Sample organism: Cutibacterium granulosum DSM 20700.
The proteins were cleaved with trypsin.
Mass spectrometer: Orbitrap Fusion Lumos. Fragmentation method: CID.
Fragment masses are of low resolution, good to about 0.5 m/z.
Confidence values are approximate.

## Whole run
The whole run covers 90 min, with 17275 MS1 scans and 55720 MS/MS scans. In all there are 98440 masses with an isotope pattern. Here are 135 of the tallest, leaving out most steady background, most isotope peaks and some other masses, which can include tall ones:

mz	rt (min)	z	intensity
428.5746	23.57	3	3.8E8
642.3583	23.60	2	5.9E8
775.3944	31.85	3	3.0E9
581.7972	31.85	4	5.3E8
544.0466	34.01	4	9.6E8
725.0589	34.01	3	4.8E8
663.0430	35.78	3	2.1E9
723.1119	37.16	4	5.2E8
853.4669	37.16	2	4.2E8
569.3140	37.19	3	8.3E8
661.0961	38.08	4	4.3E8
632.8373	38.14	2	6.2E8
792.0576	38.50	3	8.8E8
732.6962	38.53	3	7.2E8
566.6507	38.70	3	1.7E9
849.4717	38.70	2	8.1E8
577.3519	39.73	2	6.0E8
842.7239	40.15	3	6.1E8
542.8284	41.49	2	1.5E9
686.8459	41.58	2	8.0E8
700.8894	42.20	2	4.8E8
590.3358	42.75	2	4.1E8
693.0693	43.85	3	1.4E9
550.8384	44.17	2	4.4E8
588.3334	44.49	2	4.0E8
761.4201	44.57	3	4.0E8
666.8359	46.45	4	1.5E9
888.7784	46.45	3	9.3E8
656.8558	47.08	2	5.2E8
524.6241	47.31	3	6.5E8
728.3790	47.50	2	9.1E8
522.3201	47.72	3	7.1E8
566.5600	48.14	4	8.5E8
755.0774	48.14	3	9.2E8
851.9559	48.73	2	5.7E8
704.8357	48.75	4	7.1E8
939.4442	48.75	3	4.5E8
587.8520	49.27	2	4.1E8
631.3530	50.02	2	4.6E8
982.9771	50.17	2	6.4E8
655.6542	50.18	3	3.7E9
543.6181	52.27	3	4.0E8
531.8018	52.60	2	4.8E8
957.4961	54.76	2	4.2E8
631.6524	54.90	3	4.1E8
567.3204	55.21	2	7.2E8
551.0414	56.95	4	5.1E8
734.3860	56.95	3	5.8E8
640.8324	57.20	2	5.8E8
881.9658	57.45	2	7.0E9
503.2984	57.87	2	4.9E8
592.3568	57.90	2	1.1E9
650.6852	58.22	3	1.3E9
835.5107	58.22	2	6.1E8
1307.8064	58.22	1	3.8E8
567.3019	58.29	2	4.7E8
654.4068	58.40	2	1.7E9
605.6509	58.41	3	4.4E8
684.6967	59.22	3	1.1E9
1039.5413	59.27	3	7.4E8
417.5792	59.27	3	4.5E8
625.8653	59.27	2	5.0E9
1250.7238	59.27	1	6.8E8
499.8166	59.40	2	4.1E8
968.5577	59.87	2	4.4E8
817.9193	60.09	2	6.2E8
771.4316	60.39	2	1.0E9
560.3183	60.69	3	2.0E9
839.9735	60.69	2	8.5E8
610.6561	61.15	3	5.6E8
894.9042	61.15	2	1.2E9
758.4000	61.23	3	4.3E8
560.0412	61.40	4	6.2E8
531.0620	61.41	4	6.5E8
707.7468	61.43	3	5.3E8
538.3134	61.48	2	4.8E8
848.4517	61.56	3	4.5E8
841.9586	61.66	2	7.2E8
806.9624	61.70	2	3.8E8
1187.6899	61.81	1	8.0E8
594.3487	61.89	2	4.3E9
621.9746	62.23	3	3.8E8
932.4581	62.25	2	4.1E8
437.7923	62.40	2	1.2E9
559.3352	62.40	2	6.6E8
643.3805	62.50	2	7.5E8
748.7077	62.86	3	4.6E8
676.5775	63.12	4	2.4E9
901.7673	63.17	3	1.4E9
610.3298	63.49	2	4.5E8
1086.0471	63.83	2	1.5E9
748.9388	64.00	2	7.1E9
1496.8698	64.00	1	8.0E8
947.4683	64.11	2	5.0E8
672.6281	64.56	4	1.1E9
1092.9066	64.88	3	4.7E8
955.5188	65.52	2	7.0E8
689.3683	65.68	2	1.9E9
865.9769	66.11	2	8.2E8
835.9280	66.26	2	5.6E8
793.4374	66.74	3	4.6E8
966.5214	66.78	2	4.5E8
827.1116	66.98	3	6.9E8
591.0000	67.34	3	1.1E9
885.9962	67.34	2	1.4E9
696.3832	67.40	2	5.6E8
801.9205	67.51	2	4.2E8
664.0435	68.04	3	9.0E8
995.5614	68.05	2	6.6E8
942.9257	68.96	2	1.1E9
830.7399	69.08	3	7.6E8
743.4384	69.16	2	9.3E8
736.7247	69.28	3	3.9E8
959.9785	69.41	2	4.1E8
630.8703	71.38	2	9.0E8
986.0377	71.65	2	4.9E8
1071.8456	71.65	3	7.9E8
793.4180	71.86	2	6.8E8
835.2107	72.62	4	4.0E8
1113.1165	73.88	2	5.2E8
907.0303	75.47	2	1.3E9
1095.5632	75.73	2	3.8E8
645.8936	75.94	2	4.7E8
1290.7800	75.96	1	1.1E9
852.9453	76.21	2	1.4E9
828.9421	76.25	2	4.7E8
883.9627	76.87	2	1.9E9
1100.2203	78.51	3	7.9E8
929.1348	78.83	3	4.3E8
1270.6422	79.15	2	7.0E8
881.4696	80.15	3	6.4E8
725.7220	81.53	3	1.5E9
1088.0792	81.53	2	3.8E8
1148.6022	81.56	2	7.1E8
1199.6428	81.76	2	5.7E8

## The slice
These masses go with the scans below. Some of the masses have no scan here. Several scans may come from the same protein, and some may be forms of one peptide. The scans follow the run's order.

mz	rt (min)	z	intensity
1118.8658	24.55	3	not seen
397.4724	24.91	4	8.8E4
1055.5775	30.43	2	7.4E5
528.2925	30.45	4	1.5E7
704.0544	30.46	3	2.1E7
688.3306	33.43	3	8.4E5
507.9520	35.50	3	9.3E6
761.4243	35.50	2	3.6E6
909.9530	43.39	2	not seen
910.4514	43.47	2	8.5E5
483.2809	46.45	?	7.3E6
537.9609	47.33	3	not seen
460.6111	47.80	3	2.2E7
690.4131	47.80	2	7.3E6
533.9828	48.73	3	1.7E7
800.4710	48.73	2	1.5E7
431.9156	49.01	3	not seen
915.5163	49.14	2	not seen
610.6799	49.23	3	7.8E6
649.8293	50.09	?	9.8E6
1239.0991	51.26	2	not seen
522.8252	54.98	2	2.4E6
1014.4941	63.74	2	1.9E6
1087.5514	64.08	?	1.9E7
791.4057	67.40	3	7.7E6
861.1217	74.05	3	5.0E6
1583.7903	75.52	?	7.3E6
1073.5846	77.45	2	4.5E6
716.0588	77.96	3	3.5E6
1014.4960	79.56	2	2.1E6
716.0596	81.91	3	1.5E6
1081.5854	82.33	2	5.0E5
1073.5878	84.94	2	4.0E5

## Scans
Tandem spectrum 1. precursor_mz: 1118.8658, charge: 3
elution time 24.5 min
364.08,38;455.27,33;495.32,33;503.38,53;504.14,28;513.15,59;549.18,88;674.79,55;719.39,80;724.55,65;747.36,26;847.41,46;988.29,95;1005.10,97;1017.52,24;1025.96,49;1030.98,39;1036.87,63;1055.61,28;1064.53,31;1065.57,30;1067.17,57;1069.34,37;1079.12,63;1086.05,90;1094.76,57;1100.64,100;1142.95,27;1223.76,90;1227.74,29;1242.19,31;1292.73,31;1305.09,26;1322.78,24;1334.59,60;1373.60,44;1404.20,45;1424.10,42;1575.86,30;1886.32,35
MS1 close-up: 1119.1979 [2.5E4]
Matches: no peptide assigned

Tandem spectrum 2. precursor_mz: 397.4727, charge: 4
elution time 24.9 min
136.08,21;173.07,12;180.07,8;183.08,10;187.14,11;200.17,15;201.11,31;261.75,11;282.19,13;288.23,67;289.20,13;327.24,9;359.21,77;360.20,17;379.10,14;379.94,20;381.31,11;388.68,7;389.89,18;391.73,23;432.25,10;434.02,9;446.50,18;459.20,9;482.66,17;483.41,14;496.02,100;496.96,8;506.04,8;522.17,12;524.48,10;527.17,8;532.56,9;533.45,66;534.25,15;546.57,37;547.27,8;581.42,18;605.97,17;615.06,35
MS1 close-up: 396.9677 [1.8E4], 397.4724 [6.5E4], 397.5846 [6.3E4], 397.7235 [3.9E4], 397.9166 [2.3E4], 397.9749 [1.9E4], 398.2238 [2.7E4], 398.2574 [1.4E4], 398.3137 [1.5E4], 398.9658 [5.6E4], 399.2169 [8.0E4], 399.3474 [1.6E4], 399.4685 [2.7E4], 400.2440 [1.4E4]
Matches:
- AKEQLLHSGTYALR 0.90
Fragment matches: 288.23 -> y2, 359.21 -> y3, 522.17 -> y4, 200.17 -> b2, 533.45 -> b10(2+), 615.06 -> b11(2+), 183.08 -> b2-17, 605.97 -> b11-18(2+), 136.08 -> imm(Y), 360.20 -> y3 isotope

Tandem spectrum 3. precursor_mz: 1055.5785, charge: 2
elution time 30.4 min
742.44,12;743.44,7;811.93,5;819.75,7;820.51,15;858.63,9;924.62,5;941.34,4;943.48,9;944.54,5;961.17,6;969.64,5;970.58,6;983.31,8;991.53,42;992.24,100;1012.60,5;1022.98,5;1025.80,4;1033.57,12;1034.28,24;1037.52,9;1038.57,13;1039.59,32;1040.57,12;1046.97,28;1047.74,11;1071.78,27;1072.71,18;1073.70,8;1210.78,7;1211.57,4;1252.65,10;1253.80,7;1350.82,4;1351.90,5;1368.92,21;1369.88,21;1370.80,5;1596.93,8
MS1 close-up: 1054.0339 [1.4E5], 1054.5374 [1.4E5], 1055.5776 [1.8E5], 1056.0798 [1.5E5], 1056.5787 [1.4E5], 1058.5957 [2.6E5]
Matches:
- TAVAEGGRPAEGRPVLMGITK 0.90
Fragment matches: 858.63 -> y8, 1071.78 -> y10, 1368.92 -> y13, 969.64 -> y19(2+), 742.44 -> b8, 1039.59 -> b11, 1252.65 -> b13, 1350.82 -> y13-18, 1351.90 -> y13-17, 1046.97 -> parent-18(2+), 1040.57 -> b11 isotope, 1072.71 -> y10 isotope, 1369.88 -> y13 isotope

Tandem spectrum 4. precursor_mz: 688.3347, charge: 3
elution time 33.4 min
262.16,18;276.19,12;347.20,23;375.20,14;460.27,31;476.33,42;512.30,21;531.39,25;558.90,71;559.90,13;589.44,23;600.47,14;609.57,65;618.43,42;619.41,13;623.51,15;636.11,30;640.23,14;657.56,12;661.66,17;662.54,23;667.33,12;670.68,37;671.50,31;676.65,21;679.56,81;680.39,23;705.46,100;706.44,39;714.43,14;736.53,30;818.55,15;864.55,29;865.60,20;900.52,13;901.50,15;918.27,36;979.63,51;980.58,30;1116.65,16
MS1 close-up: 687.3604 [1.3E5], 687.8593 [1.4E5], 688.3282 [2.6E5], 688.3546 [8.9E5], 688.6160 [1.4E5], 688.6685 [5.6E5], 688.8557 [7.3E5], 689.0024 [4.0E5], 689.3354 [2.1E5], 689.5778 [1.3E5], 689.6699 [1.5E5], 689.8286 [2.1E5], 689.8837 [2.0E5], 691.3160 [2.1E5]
Matches:
- IDTTNTHGTGC[Carbamidomethyl]SLSSALATR 0.90
Fragment matches: 276.19 -> y2, 347.20 -> y3, 460.27 -> y4, 531.39 -> y5, 618.43 -> y6, 705.46 -> y7, 818.55 -> y8, 918.27 -> y18(2+), 623.51 -> b12(2+), 600.47 -> y6-18, 714.43 -> b14-18(2+), 619.41 -> y6 isotope, 706.44 -> y7 isotope

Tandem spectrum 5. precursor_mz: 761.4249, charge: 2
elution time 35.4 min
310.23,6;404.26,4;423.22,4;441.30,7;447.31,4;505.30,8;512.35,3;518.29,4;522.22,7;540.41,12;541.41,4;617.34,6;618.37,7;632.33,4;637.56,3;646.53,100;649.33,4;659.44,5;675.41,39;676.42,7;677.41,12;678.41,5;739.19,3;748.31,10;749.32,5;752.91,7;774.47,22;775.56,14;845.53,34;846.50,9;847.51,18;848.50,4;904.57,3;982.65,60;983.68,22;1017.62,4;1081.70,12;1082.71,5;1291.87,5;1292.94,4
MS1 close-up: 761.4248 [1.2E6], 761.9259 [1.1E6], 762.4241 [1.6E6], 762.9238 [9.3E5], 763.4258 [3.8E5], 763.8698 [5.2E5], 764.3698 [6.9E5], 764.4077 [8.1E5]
Matches:
- TEPLVHAVGLTASAR 0.99
Fragment matches: 404.26 -> y4, 505.30 -> y5, 618.37 -> y6, 675.41 -> y7, 774.47 -> y8, 845.53 -> y9, 982.65 -> y10, 1081.70 -> y11, 1291.87 -> y13, 646.53 -> y13(2+), 441.30 -> b4, 540.41 -> b5, 677.41 -> b6, 748.31 -> b7, 847.51 -> b8, 904.57 -> b9, 1017.62 -> b10, 637.56 -> y13-18(2+), 310.23 -> b3-18, 423.22 -> b4-18, 522.22 -> b5-18, 659.44 -> b6-18, 512.35 -> a5, 649.33 -> a6, 676.42 -> y7 isotope, 678.41 -> b6 isotope, 749.32 -> b7 isotope, 846.50 -> y9 isotope, 848.50 -> b8 isotope, 983.68 -> y10 isotope, 1082.71 -> y11 isotope, 1292.94 -> y13 isotope

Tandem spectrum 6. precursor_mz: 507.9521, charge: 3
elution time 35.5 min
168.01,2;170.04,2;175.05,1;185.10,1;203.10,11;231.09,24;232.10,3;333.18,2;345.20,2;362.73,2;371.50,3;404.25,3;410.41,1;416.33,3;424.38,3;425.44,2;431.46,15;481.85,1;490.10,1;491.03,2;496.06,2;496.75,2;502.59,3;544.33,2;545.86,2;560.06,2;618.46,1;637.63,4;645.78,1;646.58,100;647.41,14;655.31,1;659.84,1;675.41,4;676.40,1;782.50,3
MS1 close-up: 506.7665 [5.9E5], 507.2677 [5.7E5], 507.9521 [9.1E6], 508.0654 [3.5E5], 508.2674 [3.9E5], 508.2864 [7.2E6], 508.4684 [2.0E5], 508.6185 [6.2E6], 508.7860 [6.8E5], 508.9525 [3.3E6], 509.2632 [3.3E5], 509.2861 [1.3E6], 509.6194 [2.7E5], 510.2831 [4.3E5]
Same neutral mass as scan 5, in a different charge state and at about the same time. The peaks in common include scan 5's y4, y7 and y13(2+).
Matches:
- TEPLVHAVGLTASAR 0.90
Fragment matches: 404.25 -> y4, 675.41 -> y7, 646.58 -> y13(2+), 431.46 -> y13(3+), 231.09 -> b2, 424.38 -> b8(2+), 560.06 -> b11(2+), 203.10 -> a2, 676.40 -> y7 isotope

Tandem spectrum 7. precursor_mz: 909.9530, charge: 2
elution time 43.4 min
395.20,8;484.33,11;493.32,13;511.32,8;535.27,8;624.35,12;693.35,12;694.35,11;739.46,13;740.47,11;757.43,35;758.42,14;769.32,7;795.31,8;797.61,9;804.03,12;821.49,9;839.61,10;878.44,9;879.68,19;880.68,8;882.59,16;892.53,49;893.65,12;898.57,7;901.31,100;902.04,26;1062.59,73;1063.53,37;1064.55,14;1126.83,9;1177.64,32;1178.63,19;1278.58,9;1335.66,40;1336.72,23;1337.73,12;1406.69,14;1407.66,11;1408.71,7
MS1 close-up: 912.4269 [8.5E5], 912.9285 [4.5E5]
Matches:
- VLSIAGTDPSGGAGTAADMK 0.99
Fragment matches: 535.27 -> y5, 693.35 -> y7, 821.49 -> y9, 878.44 -> y10, 1062.59 -> y12, 1177.64 -> y13, 1278.58 -> y14, 1335.66 -> y15, 1406.69 -> y16, 804.03 -> y18(2+), 484.33 -> b5, 757.43 -> b8, 395.20 -> b4-18, 624.35 -> b7-18, 739.46 -> b8-18, 901.31 -> parent-18(2+), 758.42 -> b8 isotope, 1063.53 -> y12 isotope, 1178.63 -> y13 isotope, 1336.72 -> y15 isotope, 1407.66 -> y16 isotope

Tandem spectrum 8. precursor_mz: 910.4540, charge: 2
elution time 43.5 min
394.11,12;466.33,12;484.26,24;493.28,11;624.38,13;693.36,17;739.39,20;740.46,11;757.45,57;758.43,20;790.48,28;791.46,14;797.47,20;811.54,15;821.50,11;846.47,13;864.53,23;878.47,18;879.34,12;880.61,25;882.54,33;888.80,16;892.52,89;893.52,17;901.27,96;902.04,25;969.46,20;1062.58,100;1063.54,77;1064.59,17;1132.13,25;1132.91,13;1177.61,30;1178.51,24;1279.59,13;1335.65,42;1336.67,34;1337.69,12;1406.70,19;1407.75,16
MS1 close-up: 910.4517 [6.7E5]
Matches:
- VLSIAGTDPSGGAGTAADMK at M+1 0.90
Fragment matches: 693.36 -> y7, 821.50 -> y9, 878.47 -> y10, 1062.58 -> y12, 1177.61 -> y13, 1335.65 -> y15, 1406.70 -> y16, 484.26 -> b5, 757.45 -> b8, 466.33 -> b5-18, 624.38 -> b7-18, 739.39 -> b8-18, 901.27 -> parent-18(2+), 740.46 -> b8-18 isotope, 758.43 -> b8 isotope, 879.34 -> y10 isotope, 1063.54 -> y12 isotope, 1178.51 -> y13 isotope, 1336.67 -> y15 isotope, 1407.75 -> y16 isotope

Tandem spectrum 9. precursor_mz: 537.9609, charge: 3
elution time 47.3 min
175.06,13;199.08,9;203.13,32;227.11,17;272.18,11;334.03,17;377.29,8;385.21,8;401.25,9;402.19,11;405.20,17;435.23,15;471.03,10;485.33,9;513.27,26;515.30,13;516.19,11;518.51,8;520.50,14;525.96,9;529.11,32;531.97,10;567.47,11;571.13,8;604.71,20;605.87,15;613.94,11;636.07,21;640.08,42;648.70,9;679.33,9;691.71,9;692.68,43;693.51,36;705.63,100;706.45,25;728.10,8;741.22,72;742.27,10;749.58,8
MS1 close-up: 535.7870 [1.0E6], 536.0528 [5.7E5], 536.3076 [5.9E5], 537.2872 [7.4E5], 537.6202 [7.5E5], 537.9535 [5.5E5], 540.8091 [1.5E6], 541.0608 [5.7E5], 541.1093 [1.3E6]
Matches:
- MAMAQPIKLDQLPR 0.99
Fragment matches: 175.06 -> y1, 272.18 -> y2, 385.21 -> y3, 513.27 -> y4, 435.23 -> y7(2+), 604.71 -> y10(2+), 640.08 -> y11(2+), 705.63 -> y12(2+), 203.13 -> b2, 334.03 -> b3, 405.20 -> b4, 741.22 -> y6 or y13(2+)

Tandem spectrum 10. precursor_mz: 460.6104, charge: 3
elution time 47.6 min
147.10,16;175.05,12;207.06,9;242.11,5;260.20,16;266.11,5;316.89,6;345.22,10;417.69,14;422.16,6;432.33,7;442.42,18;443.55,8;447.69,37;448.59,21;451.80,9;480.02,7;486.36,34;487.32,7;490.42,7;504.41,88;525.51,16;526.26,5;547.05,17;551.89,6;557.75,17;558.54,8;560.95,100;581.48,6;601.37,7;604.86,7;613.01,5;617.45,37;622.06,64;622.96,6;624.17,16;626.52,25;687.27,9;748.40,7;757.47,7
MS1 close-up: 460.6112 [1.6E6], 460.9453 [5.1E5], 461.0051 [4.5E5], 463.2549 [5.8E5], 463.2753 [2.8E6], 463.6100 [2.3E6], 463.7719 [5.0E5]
Matches:
- HQRPLFDILLK 0.99
Fragment matches: 147.10 -> y1, 260.20 -> y2, 486.36 -> y4, 601.37 -> y5, 748.40 -> y6, 480.02 -> y8(2+), 557.75 -> y9(2+), 622.06 -> y10(2+), 266.11 -> b2, 422.16 -> b3, 316.89 -> b5(2+), 447.69 -> b7(2+), 504.41 -> b8(2+), 560.95 -> b9(2+), 617.45 -> b10(2+), 242.11 -> y2-18, 613.01 -> y10-18(2+), 551.89 -> b9-18(2+), 487.32 -> y4 isotope

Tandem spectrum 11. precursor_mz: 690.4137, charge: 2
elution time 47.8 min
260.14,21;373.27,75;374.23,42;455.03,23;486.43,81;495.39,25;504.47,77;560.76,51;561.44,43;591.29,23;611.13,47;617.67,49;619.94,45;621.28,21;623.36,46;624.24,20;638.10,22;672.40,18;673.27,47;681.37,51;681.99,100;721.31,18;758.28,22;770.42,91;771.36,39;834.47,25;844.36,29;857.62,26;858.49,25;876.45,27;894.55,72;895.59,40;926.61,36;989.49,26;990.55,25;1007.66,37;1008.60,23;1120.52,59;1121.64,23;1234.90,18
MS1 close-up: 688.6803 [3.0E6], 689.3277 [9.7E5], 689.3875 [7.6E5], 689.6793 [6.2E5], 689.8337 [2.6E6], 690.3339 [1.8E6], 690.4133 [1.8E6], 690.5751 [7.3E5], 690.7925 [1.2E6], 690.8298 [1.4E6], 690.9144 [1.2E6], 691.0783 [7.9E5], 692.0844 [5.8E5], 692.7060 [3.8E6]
The same neutral mass as scan 10, at another charge and at about the same time. Recurring here: scan 10's b8(2+), b10(2+), y2 and y4.
Matches:
- HQRPLFDILLK 0.90
Fragment matches: 260.14 -> y2, 373.27 -> y3, 486.43 -> y4, 894.55 -> b7, 1007.66 -> b8, 504.47 -> b8(2+), 1120.52 -> b9, 617.67 -> b10(2+), 876.45 -> b7-18, 989.49 -> b8-18, 681.37 -> parent-18(2+), 895.59 -> b7 isotope, 1008.60 -> b8 isotope, 1121.64 -> b9 isotope

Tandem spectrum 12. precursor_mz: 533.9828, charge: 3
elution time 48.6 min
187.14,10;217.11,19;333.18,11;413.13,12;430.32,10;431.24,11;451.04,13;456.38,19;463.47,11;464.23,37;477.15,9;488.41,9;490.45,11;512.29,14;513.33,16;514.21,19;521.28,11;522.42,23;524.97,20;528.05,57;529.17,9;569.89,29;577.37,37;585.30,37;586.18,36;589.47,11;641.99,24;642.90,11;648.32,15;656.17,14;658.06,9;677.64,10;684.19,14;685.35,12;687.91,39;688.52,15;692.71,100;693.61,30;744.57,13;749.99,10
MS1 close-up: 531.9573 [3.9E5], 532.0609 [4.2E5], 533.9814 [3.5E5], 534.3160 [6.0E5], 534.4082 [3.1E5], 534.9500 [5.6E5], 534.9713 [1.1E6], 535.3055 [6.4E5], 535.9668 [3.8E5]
Matches:
- TDTLVGLKENVILGK 0.99
Fragment matches: 430.32 -> y4, 451.04 -> y8(2+), 585.30 -> y11(2+), 641.99 -> y12(2+), 692.71 -> y13(2+), 749.99 -> y14(2+), 217.11 -> b2, 431.24 -> b4, 187.14 -> y2-17, 413.13 -> b4-18 or y4-17, 512.29 -> b5-18 or y5-17, 528.05 -> parent-18(3+)

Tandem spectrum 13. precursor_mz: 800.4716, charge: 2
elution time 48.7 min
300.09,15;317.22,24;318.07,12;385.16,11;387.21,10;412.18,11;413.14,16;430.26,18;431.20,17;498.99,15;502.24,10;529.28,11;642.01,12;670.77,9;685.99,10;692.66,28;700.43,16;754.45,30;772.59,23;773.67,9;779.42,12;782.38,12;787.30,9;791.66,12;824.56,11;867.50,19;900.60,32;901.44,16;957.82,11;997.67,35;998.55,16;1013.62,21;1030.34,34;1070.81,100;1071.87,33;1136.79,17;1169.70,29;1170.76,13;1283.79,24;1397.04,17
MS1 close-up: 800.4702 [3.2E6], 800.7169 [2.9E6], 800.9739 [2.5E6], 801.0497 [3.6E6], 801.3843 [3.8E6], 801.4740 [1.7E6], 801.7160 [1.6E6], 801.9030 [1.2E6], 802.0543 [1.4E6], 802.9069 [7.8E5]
The same neutral mass as scan 12, in a different charge state and at about the same time. The peaks in common include scan 12's y4, y12(2+) and y13(2+).
Matches:
- TDTLVGLKENVILGK 0.99
Fragment matches: 317.22 -> y3, 430.26 -> y4, 529.28 -> y5, 772.59 -> y7, 900.60 -> y8, 1013.62 -> y9, 1070.81 -> y10, 1169.70 -> y11, 642.01 -> y12(2+), 692.66 -> y13(2+), 700.43 -> b7, 957.82 -> b9, 1283.79 -> b12, 1397.04 -> b13, 300.09 -> b3-18, 413.14 -> b4-18, 502.24 -> a5, 791.66 -> parent-18(2+), 773.67 -> y7 isotope, 901.44 -> y8 isotope, 1071.87 -> y10 isotope

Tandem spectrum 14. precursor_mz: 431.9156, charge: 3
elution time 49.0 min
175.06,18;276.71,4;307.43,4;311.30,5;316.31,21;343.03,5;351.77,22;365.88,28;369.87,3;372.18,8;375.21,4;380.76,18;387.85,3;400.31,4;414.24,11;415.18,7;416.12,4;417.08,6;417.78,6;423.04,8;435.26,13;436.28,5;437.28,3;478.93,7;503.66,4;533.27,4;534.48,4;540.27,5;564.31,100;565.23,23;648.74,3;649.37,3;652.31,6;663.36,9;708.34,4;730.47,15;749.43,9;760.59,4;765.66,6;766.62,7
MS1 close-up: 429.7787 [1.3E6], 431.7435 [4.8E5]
Matches:
- SIHVPPVEFLR 0.99
Fragment matches: 175.06 -> y1, 435.26 -> y3, 564.31 -> y4, 663.36 -> y5, 380.76 -> y6(2+), 478.93 -> y8(2+), 316.31 -> b6(2+), 730.47 -> b7, 365.88 -> b7(2+), 372.18 -> y6-17(2+) or y6-18(2+), 565.23 -> y4 isotope

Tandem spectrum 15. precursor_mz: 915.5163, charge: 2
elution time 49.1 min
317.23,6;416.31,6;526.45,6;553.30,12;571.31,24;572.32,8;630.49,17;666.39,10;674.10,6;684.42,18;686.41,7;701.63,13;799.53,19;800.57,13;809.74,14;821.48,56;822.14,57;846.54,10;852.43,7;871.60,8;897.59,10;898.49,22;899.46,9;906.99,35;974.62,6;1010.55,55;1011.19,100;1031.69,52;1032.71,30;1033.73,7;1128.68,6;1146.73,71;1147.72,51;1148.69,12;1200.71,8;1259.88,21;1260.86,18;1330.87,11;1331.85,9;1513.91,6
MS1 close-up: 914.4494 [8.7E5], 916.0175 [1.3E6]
Matches:
- VLTDAAIN[Deamidated]GKTDTLVGLK 0.99
Fragment matches: 317.23 -> y3, 416.31 -> y4, 630.49 -> y6, 846.54 -> y8, 974.62 -> y9, 1031.69 -> y10, 1146.73 -> y11, 1259.88 -> y12, 1330.87 -> y13, 701.63 -> y14(2+), 809.74 -> y16(2+), 571.31 -> b6, 684.42 -> b7, 799.53 -> b8, 1200.71 -> b12, 1513.91 -> b15, 1128.68 -> y11-18, 553.30 -> b6-18, 666.39 -> b7-18, 906.99 -> parent-18(2+), 572.32 -> b6 isotope, 800.57 -> b8 isotope, 1032.71 -> y10 isotope, 1147.72 -> y11 isotope, 1260.86 -> y12 isotope, 1331.85 -> y13 isotope

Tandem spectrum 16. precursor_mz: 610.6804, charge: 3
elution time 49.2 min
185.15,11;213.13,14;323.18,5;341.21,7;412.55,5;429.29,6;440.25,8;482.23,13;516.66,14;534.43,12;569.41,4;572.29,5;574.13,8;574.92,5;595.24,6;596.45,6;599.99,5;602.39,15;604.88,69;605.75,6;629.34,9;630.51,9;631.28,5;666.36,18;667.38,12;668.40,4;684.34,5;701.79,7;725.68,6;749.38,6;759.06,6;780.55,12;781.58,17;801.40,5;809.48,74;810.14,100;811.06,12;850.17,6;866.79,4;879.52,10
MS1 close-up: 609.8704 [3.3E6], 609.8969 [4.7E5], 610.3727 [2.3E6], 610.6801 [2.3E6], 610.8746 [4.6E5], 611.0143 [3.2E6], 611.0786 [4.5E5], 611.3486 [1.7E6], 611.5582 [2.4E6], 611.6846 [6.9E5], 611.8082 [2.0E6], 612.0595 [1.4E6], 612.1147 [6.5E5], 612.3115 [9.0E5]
Matches:
- VLTDAAIN[Deamidated]GKTDTLVGLK 0.45
- other 0.55
Fragment matches: 516.66 -> y10(2+), 574.13 -> y11(2+), 759.06 -> y15(2+), 809.48 -> y16(2+), 213.13 -> b2, 429.29 -> b4, 684.34 -> b7, 482.23 -> b5-18, 185.15 -> a2, 666.36 -> b7-18 or y13(2+), 604.88 -> parent-18(3+)

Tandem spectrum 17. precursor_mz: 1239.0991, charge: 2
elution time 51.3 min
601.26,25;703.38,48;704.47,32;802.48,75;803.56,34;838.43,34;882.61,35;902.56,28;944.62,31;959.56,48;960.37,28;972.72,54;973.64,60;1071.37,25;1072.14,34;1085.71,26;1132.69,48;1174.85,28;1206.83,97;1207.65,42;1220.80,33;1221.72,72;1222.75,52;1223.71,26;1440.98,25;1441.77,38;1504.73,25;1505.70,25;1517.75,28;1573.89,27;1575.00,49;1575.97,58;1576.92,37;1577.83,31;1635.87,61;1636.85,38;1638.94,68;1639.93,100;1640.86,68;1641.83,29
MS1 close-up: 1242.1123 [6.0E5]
Matches: not identified

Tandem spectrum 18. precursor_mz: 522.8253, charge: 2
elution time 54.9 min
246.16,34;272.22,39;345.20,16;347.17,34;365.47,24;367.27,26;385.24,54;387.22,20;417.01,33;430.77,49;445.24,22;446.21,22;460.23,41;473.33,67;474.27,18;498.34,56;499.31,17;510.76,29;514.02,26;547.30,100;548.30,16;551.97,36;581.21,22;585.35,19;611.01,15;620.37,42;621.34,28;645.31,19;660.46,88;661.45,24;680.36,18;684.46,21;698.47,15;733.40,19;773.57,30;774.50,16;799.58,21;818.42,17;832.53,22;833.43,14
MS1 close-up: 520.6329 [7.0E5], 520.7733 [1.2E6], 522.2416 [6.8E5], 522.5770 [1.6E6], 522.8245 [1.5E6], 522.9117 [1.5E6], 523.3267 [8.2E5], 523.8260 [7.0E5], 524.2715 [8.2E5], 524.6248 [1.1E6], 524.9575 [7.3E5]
Matches:
- SALLLSLTAR 0.99
Fragment matches: 246.16 -> y2, 347.17 -> y3, 460.23 -> y4, 547.30 -> y5, 660.46 -> y6, 773.57 -> y7, 387.22 -> y7(2+), 272.22 -> b3, 385.24 -> b4, 498.34 -> b5, 585.35 -> b6, 698.47 -> b7, 799.58 -> b8, 367.27 -> b4-18, 680.36 -> b7-18, 514.02 -> parent-18(2+), 499.31 -> b5 isotope, 548.30 -> y5 isotope, 661.45 -> y6 isotope, 774.50 -> y7 isotope

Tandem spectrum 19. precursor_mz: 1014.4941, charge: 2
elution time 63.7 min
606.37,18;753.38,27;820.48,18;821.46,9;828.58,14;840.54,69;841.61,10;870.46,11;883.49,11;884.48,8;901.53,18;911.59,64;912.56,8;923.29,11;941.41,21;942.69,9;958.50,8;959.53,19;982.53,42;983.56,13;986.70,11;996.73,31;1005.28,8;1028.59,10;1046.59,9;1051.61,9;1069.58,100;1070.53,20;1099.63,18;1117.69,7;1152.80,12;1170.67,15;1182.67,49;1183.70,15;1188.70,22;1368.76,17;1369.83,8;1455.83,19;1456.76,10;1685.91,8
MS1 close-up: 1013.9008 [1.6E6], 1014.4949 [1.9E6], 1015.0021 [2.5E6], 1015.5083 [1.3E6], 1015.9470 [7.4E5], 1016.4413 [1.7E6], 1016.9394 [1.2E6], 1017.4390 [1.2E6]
Matches:
- ASLATESWLSAASFQETTK 0.90
Fragment matches: 606.37 -> y5, 753.38 -> y6, 840.54 -> y7, 911.59 -> y8, 982.53 -> y9, 1069.58 -> y10, 1182.67 -> y11, 1368.76 -> y12, 1455.83 -> y13, 1685.91 -> y15, 959.53 -> b9, 1046.59 -> b10, 1117.69 -> b11, 1188.70 -> b12, 1051.61 -> y10-18, 828.58 -> b8-18, 1028.59 -> b10-18, 1099.63 -> b11-18, 1170.67 -> b12-18, 841.61 -> y7 isotope, 912.56 -> y8 isotope, 983.56 -> y9 isotope, 1070.53 -> y10 isotope, 1183.70 -> y11 isotope, 1369.83 -> y12 isotope, 1456.76 -> y13 isotope

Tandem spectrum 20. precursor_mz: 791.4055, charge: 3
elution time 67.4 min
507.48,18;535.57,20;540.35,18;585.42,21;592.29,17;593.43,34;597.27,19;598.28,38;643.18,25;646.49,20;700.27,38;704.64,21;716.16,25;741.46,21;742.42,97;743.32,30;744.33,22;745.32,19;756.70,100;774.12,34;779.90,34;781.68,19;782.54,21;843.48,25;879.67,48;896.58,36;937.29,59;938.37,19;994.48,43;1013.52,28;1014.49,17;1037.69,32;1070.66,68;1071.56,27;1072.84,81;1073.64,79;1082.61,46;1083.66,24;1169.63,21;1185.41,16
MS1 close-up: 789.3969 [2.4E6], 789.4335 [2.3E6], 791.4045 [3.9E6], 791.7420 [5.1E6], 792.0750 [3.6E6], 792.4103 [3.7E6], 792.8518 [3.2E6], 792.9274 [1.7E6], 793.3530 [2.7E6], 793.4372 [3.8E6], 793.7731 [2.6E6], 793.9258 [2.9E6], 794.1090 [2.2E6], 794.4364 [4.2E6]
Matches:
- QVASNDFVTQLVGGTLPDHAFR 0.90
Fragment matches: 742.42 -> y6, 1013.52 -> y9, 507.48 -> y9(2+), 1070.66 -> y10, 1169.63 -> y11, 585.42 -> y11(2+), 756.70 -> y14(2+), 879.67 -> y16(2+), 937.29 -> y17(2+), 994.48 -> y18(2+), 1037.69 -> y19(2+), 1072.84 -> y20(2+), 597.27 -> b6-18, 843.48 -> b8-18, 593.43 -> b11-18(2+), 743.32 -> y6 isotope, 1014.49 -> y9 isotope, 1071.56 -> y10 isotope

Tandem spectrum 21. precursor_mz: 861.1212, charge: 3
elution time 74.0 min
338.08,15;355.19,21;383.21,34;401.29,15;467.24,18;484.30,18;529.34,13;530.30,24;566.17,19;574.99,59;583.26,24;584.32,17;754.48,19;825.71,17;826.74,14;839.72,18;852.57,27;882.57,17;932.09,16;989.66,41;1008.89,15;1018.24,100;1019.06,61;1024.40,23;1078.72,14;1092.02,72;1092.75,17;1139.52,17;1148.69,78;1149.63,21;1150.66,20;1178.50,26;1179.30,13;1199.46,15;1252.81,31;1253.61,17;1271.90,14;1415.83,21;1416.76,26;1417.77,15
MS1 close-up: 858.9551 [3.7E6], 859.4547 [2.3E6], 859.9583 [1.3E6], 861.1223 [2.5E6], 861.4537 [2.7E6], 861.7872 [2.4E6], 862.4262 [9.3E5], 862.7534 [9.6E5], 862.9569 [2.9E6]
Matches:
- QGTIFGPLDLDLYPGQLGIVHGDR 0.90
Fragment matches: 484.30 -> y4, 583.26 -> y5, 1148.69 -> y11, 574.99 -> y11(2+), 989.66 -> y18(2+), 1018.24 -> y19(2+), 1092.02 -> y20(2+), 467.24 -> y4-17, 932.09 -> y17-18(2+), 383.21 -> b4-17, 529.34 -> b5-18, 530.30 -> b5-17, 1415.83 -> b13-18, 1149.63 -> y11 isotope

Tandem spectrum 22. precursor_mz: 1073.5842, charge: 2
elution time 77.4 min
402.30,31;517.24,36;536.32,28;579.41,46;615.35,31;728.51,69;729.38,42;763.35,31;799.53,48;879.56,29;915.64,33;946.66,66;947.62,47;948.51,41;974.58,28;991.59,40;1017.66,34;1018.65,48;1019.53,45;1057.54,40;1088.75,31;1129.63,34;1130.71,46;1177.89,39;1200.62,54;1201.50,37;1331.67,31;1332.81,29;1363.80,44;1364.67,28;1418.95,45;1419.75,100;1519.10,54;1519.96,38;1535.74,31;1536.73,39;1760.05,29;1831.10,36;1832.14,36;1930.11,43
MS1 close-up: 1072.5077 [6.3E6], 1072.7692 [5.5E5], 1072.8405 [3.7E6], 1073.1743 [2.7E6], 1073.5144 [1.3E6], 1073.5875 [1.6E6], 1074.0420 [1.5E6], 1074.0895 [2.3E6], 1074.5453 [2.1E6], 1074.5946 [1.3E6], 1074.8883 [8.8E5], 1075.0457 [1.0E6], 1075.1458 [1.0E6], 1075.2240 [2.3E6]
Matches:
- MLAELAVSDQAAFAQLVAVAK 0.90
Fragment matches: 799.53 -> y8, 946.66 -> y9, 1017.66 -> y10, 1088.75 -> y11, 1331.67 -> y13, 1418.95 -> y14, 1831.10 -> y18, 1129.63 -> b11, 1200.62 -> b12, 728.51 -> y7 or b7, 947.62 -> y9 isotope, 1201.50 -> b12 isotope, 1332.81 -> y13 isotope, 1832.14 -> y18 isotope

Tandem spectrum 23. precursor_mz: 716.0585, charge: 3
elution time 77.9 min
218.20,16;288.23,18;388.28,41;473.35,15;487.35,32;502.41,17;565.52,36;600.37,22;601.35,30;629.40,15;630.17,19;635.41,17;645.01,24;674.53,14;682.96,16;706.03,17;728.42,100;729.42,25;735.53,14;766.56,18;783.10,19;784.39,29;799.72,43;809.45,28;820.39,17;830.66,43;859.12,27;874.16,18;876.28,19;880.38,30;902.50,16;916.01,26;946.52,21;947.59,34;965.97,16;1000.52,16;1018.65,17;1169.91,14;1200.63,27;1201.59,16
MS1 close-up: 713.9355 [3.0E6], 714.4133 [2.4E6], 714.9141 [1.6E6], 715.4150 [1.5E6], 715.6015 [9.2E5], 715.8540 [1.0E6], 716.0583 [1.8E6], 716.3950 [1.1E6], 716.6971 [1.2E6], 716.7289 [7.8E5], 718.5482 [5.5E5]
The same neutral mass as scan 22, at another charge. Recurring here: scan 22's b12, y8 and y9.
Matches:
- MLAELAVSDQAAFAQLVAVAK 0.90
Fragment matches: 218.20 -> y2, 388.28 -> y4, 487.35 -> y5, 600.37 -> y6, 799.72 -> y8, 946.52 -> y9, 629.40 -> b6, 565.52 -> b11(2+), 1200.63 -> b12, 674.53 -> b13(2+), 830.66 -> b16(2+), 880.38 -> b17(2+), 1000.52 -> b20(2+), 288.23 -> a3, 902.50 -> a9, 728.42 -> b7 or y7, 1201.59 -> b12 isotope

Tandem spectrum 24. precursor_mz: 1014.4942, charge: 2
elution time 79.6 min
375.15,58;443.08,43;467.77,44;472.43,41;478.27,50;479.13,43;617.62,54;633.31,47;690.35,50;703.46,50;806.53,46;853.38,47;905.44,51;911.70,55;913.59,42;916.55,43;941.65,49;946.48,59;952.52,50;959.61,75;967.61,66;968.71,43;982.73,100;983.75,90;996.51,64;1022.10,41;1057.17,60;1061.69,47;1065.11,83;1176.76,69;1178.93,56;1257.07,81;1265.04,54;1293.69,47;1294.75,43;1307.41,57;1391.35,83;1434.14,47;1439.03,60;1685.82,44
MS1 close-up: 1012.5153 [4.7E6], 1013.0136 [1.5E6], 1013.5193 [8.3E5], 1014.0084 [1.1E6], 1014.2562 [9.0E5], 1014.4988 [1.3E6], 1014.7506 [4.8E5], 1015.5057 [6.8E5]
The same precursor as scan 19, but 16 min later. The peaks in common include that scan's b9, y8, y9 and y15.
Matches:
- ASLATESWLSAASFQETTK 0.90
Fragment matches: 478.27 -> y4, 911.70 -> y8, 982.73 -> y9, 1685.82 -> y15, 959.61 -> b9, 941.65 -> b9-18

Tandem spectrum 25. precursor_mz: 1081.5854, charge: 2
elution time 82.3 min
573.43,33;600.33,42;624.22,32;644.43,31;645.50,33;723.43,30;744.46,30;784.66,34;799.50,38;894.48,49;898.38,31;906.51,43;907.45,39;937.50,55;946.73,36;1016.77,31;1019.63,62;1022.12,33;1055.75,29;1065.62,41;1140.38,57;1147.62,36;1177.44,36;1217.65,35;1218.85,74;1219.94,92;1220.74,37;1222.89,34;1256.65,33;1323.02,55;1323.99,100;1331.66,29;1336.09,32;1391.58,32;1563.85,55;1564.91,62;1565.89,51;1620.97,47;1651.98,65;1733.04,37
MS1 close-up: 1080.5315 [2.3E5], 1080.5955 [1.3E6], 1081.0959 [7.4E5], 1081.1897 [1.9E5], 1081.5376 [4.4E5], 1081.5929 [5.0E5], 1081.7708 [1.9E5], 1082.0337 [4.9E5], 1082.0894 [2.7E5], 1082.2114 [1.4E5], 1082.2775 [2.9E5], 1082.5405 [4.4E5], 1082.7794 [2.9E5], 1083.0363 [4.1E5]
Relative to scan 22, the neutral mass is about 16.00 Da heavier. The peaks in common include that scan's y8, y9 and y13.
Matches:
- M[Oxidation]LAELAVSDQAAFAQLVAVAK 0.90
Fragment matches: 600.33 -> y6, 799.50 -> y8, 946.73 -> y9, 1331.66 -> y13, 645.50 -> b6, 744.46 -> b7

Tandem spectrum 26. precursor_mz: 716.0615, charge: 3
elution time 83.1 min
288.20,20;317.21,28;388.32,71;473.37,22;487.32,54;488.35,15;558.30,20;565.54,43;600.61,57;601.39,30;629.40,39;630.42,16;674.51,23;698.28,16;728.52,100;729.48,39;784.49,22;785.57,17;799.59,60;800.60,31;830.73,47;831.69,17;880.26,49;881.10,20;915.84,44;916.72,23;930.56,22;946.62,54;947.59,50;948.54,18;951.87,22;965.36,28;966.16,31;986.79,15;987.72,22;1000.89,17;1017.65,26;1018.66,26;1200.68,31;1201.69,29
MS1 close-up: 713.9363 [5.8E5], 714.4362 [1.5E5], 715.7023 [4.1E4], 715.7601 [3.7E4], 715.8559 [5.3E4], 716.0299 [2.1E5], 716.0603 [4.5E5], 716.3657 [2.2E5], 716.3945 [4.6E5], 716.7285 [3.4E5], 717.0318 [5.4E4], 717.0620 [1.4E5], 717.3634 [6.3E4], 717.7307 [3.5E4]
The same neutral mass as scan 22, in a different charge state, but 6 min later. Recurring here: scan 22's b12, y8, y9 and y10.
Matches:
- MLAELAVSDQAAFAQLVAVAK 0.99
Fragment matches: 317.21 -> y3, 388.32 -> y4, 487.32 -> y5, 600.61 -> y6, 728.52 -> y7, 799.59 -> y8, 946.62 -> y9, 1017.65 -> y10, 951.87 -> y19(2+), 558.30 -> b5, 629.40 -> b6, 930.56 -> b9, 565.54 -> b11(2+), 1200.68 -> b12, 674.51 -> b13(2+), 830.73 -> b16(2+), 880.26 -> b17(2+), 965.36 -> b19(2+), 1000.89 -> b20(2+), 288.20 -> a3, 915.84 -> b18(2+) or y18(2+), 488.35 -> y5 isotope, 630.42 -> b6 isotope, 729.48 -> y7 isotope, 800.60 -> y8 isotope, 1201.69 -> b12 isotope

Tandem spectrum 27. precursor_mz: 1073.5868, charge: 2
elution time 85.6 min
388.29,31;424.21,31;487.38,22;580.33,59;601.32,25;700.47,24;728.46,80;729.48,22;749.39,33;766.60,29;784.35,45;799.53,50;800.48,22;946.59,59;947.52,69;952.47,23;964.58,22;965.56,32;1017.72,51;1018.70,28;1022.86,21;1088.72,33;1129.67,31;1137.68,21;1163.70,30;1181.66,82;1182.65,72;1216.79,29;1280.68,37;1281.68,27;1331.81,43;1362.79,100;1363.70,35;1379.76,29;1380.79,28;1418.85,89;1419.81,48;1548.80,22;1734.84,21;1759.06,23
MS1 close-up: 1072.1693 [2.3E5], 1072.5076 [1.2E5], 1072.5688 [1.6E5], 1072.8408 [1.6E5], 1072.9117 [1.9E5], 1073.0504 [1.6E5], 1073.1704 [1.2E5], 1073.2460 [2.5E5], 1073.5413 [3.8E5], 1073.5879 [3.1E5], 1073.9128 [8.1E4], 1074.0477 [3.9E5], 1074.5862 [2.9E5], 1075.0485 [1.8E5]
The same neutral mass as scan 26, at another charge, but 2 min later. Shared peaks include that scan's y4, y5, y8, y9 and y10.
Matches:
- MLAELAVSDQAAFAQLVAVAK 0.99
Fragment matches: 388.29 -> y4, 487.38 -> y5, 799.53 -> y8, 946.59 -> y9, 1017.72 -> y10, 1088.72 -> y11, 1216.79 -> y12, 1331.81 -> y13, 1418.85 -> y14, 1129.67 -> b11, 1759.06 -> b17, 601.32 -> a6, 700.47 -> a7, 728.46 -> b7 or y7, 800.48 -> y8 isotope, 1018.70 -> y10 isotope, 1419.81 -> y14 isotope

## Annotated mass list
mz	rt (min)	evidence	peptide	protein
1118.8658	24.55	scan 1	unassigned	-
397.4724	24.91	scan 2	AKEQLLHSGTYALR	rplT
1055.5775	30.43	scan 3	TAVAEGGRPAEGRPVLMGITK	rpoC
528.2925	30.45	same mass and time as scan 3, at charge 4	TAVAEGGRPAEGRPVLMGITK	rpoC
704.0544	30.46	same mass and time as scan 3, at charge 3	TAVAEGGRPAEGRPVLMGITK	rpoC
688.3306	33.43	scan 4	IDTTNTHGTGC[Carbamidomethyl]SLSSALATR	4-amino-5-aminomethyl-2-methylpyrimidine hydrolase (A0A9X5R165)
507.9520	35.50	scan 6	TEPLVHAVGLTASAR	UbiD family decarboxylase (U1GJ90)
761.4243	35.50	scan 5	TEPLVHAVGLTASAR	UbiD family decarboxylase (U1GJ90)
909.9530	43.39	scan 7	VLSIAGTDPSGGAGTAADMK	4-amino-5-aminomethyl-2-methylpyrimidine hydrolase (A0A9X5R165)
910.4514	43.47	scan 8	VLSIAGTDPSGGAGTAADMK at M+1	4-amino-5-aminomethyl-2-methylpyrimidine hydrolase (A0A9X5R165)
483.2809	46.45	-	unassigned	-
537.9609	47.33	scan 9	MAMAQPIKLDQLPR	UbiD family decarboxylase (U1GJ90)
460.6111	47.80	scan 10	HQRPLFDILLK	UbiD family decarboxylase (U1GJ90)
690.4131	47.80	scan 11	HQRPLFDILLK	UbiD family decarboxylase (U1GJ90)
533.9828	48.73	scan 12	TDTLVGLKENVILGK	rpoC
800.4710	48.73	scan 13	TDTLVGLKENVILGK	rpoC
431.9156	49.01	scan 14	SIHVPPVEFLR	4-amino-5-aminomethyl-2-methylpyrimidine hydrolase (A0A9X5R165)
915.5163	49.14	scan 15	VLTDAAIN[Deamidated]GKTDTLVGLK	rpoC
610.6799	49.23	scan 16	VLTDAAIN[Deamidated]GKTDTLVGLK (only a guess)	rpoC, if the peptide is right
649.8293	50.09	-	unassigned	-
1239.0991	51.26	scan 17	unassigned	-
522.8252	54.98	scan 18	SALLLSLTAR	UbiD family decarboxylase (U1GJ90)
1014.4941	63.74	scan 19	ASLATESWLSAASFQETTK	rpoC
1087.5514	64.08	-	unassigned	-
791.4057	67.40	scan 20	QVASNDFVTQLVGGTLPDHAFR	4-amino-5-aminomethyl-2-methylpyrimidine hydrolase (A0A9X5R165)
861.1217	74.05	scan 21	QGTIFGPLDLDLYPGQLGIVHGDR	UbiD family decarboxylase (U1GJ90)
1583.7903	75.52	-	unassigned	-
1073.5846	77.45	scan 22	MLAELAVSDQAAFAQLVAVAK	rplT
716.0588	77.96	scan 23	MLAELAVSDQAAFAQLVAVAK	rplT
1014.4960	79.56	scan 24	ASLATESWLSAASFQETTK	rpoC
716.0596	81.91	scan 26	MLAELAVSDQAAFAQLVAVAK	rplT
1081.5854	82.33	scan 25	M[Oxidation]LAELAVSDQAAFAQLVAVAK	rplT
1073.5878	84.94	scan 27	MLAELAVSDQAAFAQLVAVAK	rplT

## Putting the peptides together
- Scans 2, 22, 23, 25, 26 and 27: 2 peptides of Large ribosomal subunit protein bL20 (rplT, U1F8W7). These scans cover residues 35-48 and 94-114 of its 123 residues.
- Scans 3, 12, 13, 15, 19 and 24: 4 peptides of DNA-directed RNA polymerase subunit beta' (rpoC, A0A9X5LVD1). These scans cover residues 1172-1236 of its 1293 residues. Scan 16 may belong here too.
- Scans 4, 7, 8, 14 and 20: 4 peptides of 4-amino-5-aminomethyl-2-methylpyrimidine hydrolase (L860_06500, A0A9X5R165). These scans cover residues 6-25, 51-61, 203-222 and 324-345 of its 523 residues.
- Scans 5, 6, 9, 10, 11, 18 and 21: 5 peptides of UbiD family decarboxylase (H641_01473, U1GJ90). These scans cover residues 2-40, 45-54, 173-183 and 217-230 of its 305 residues.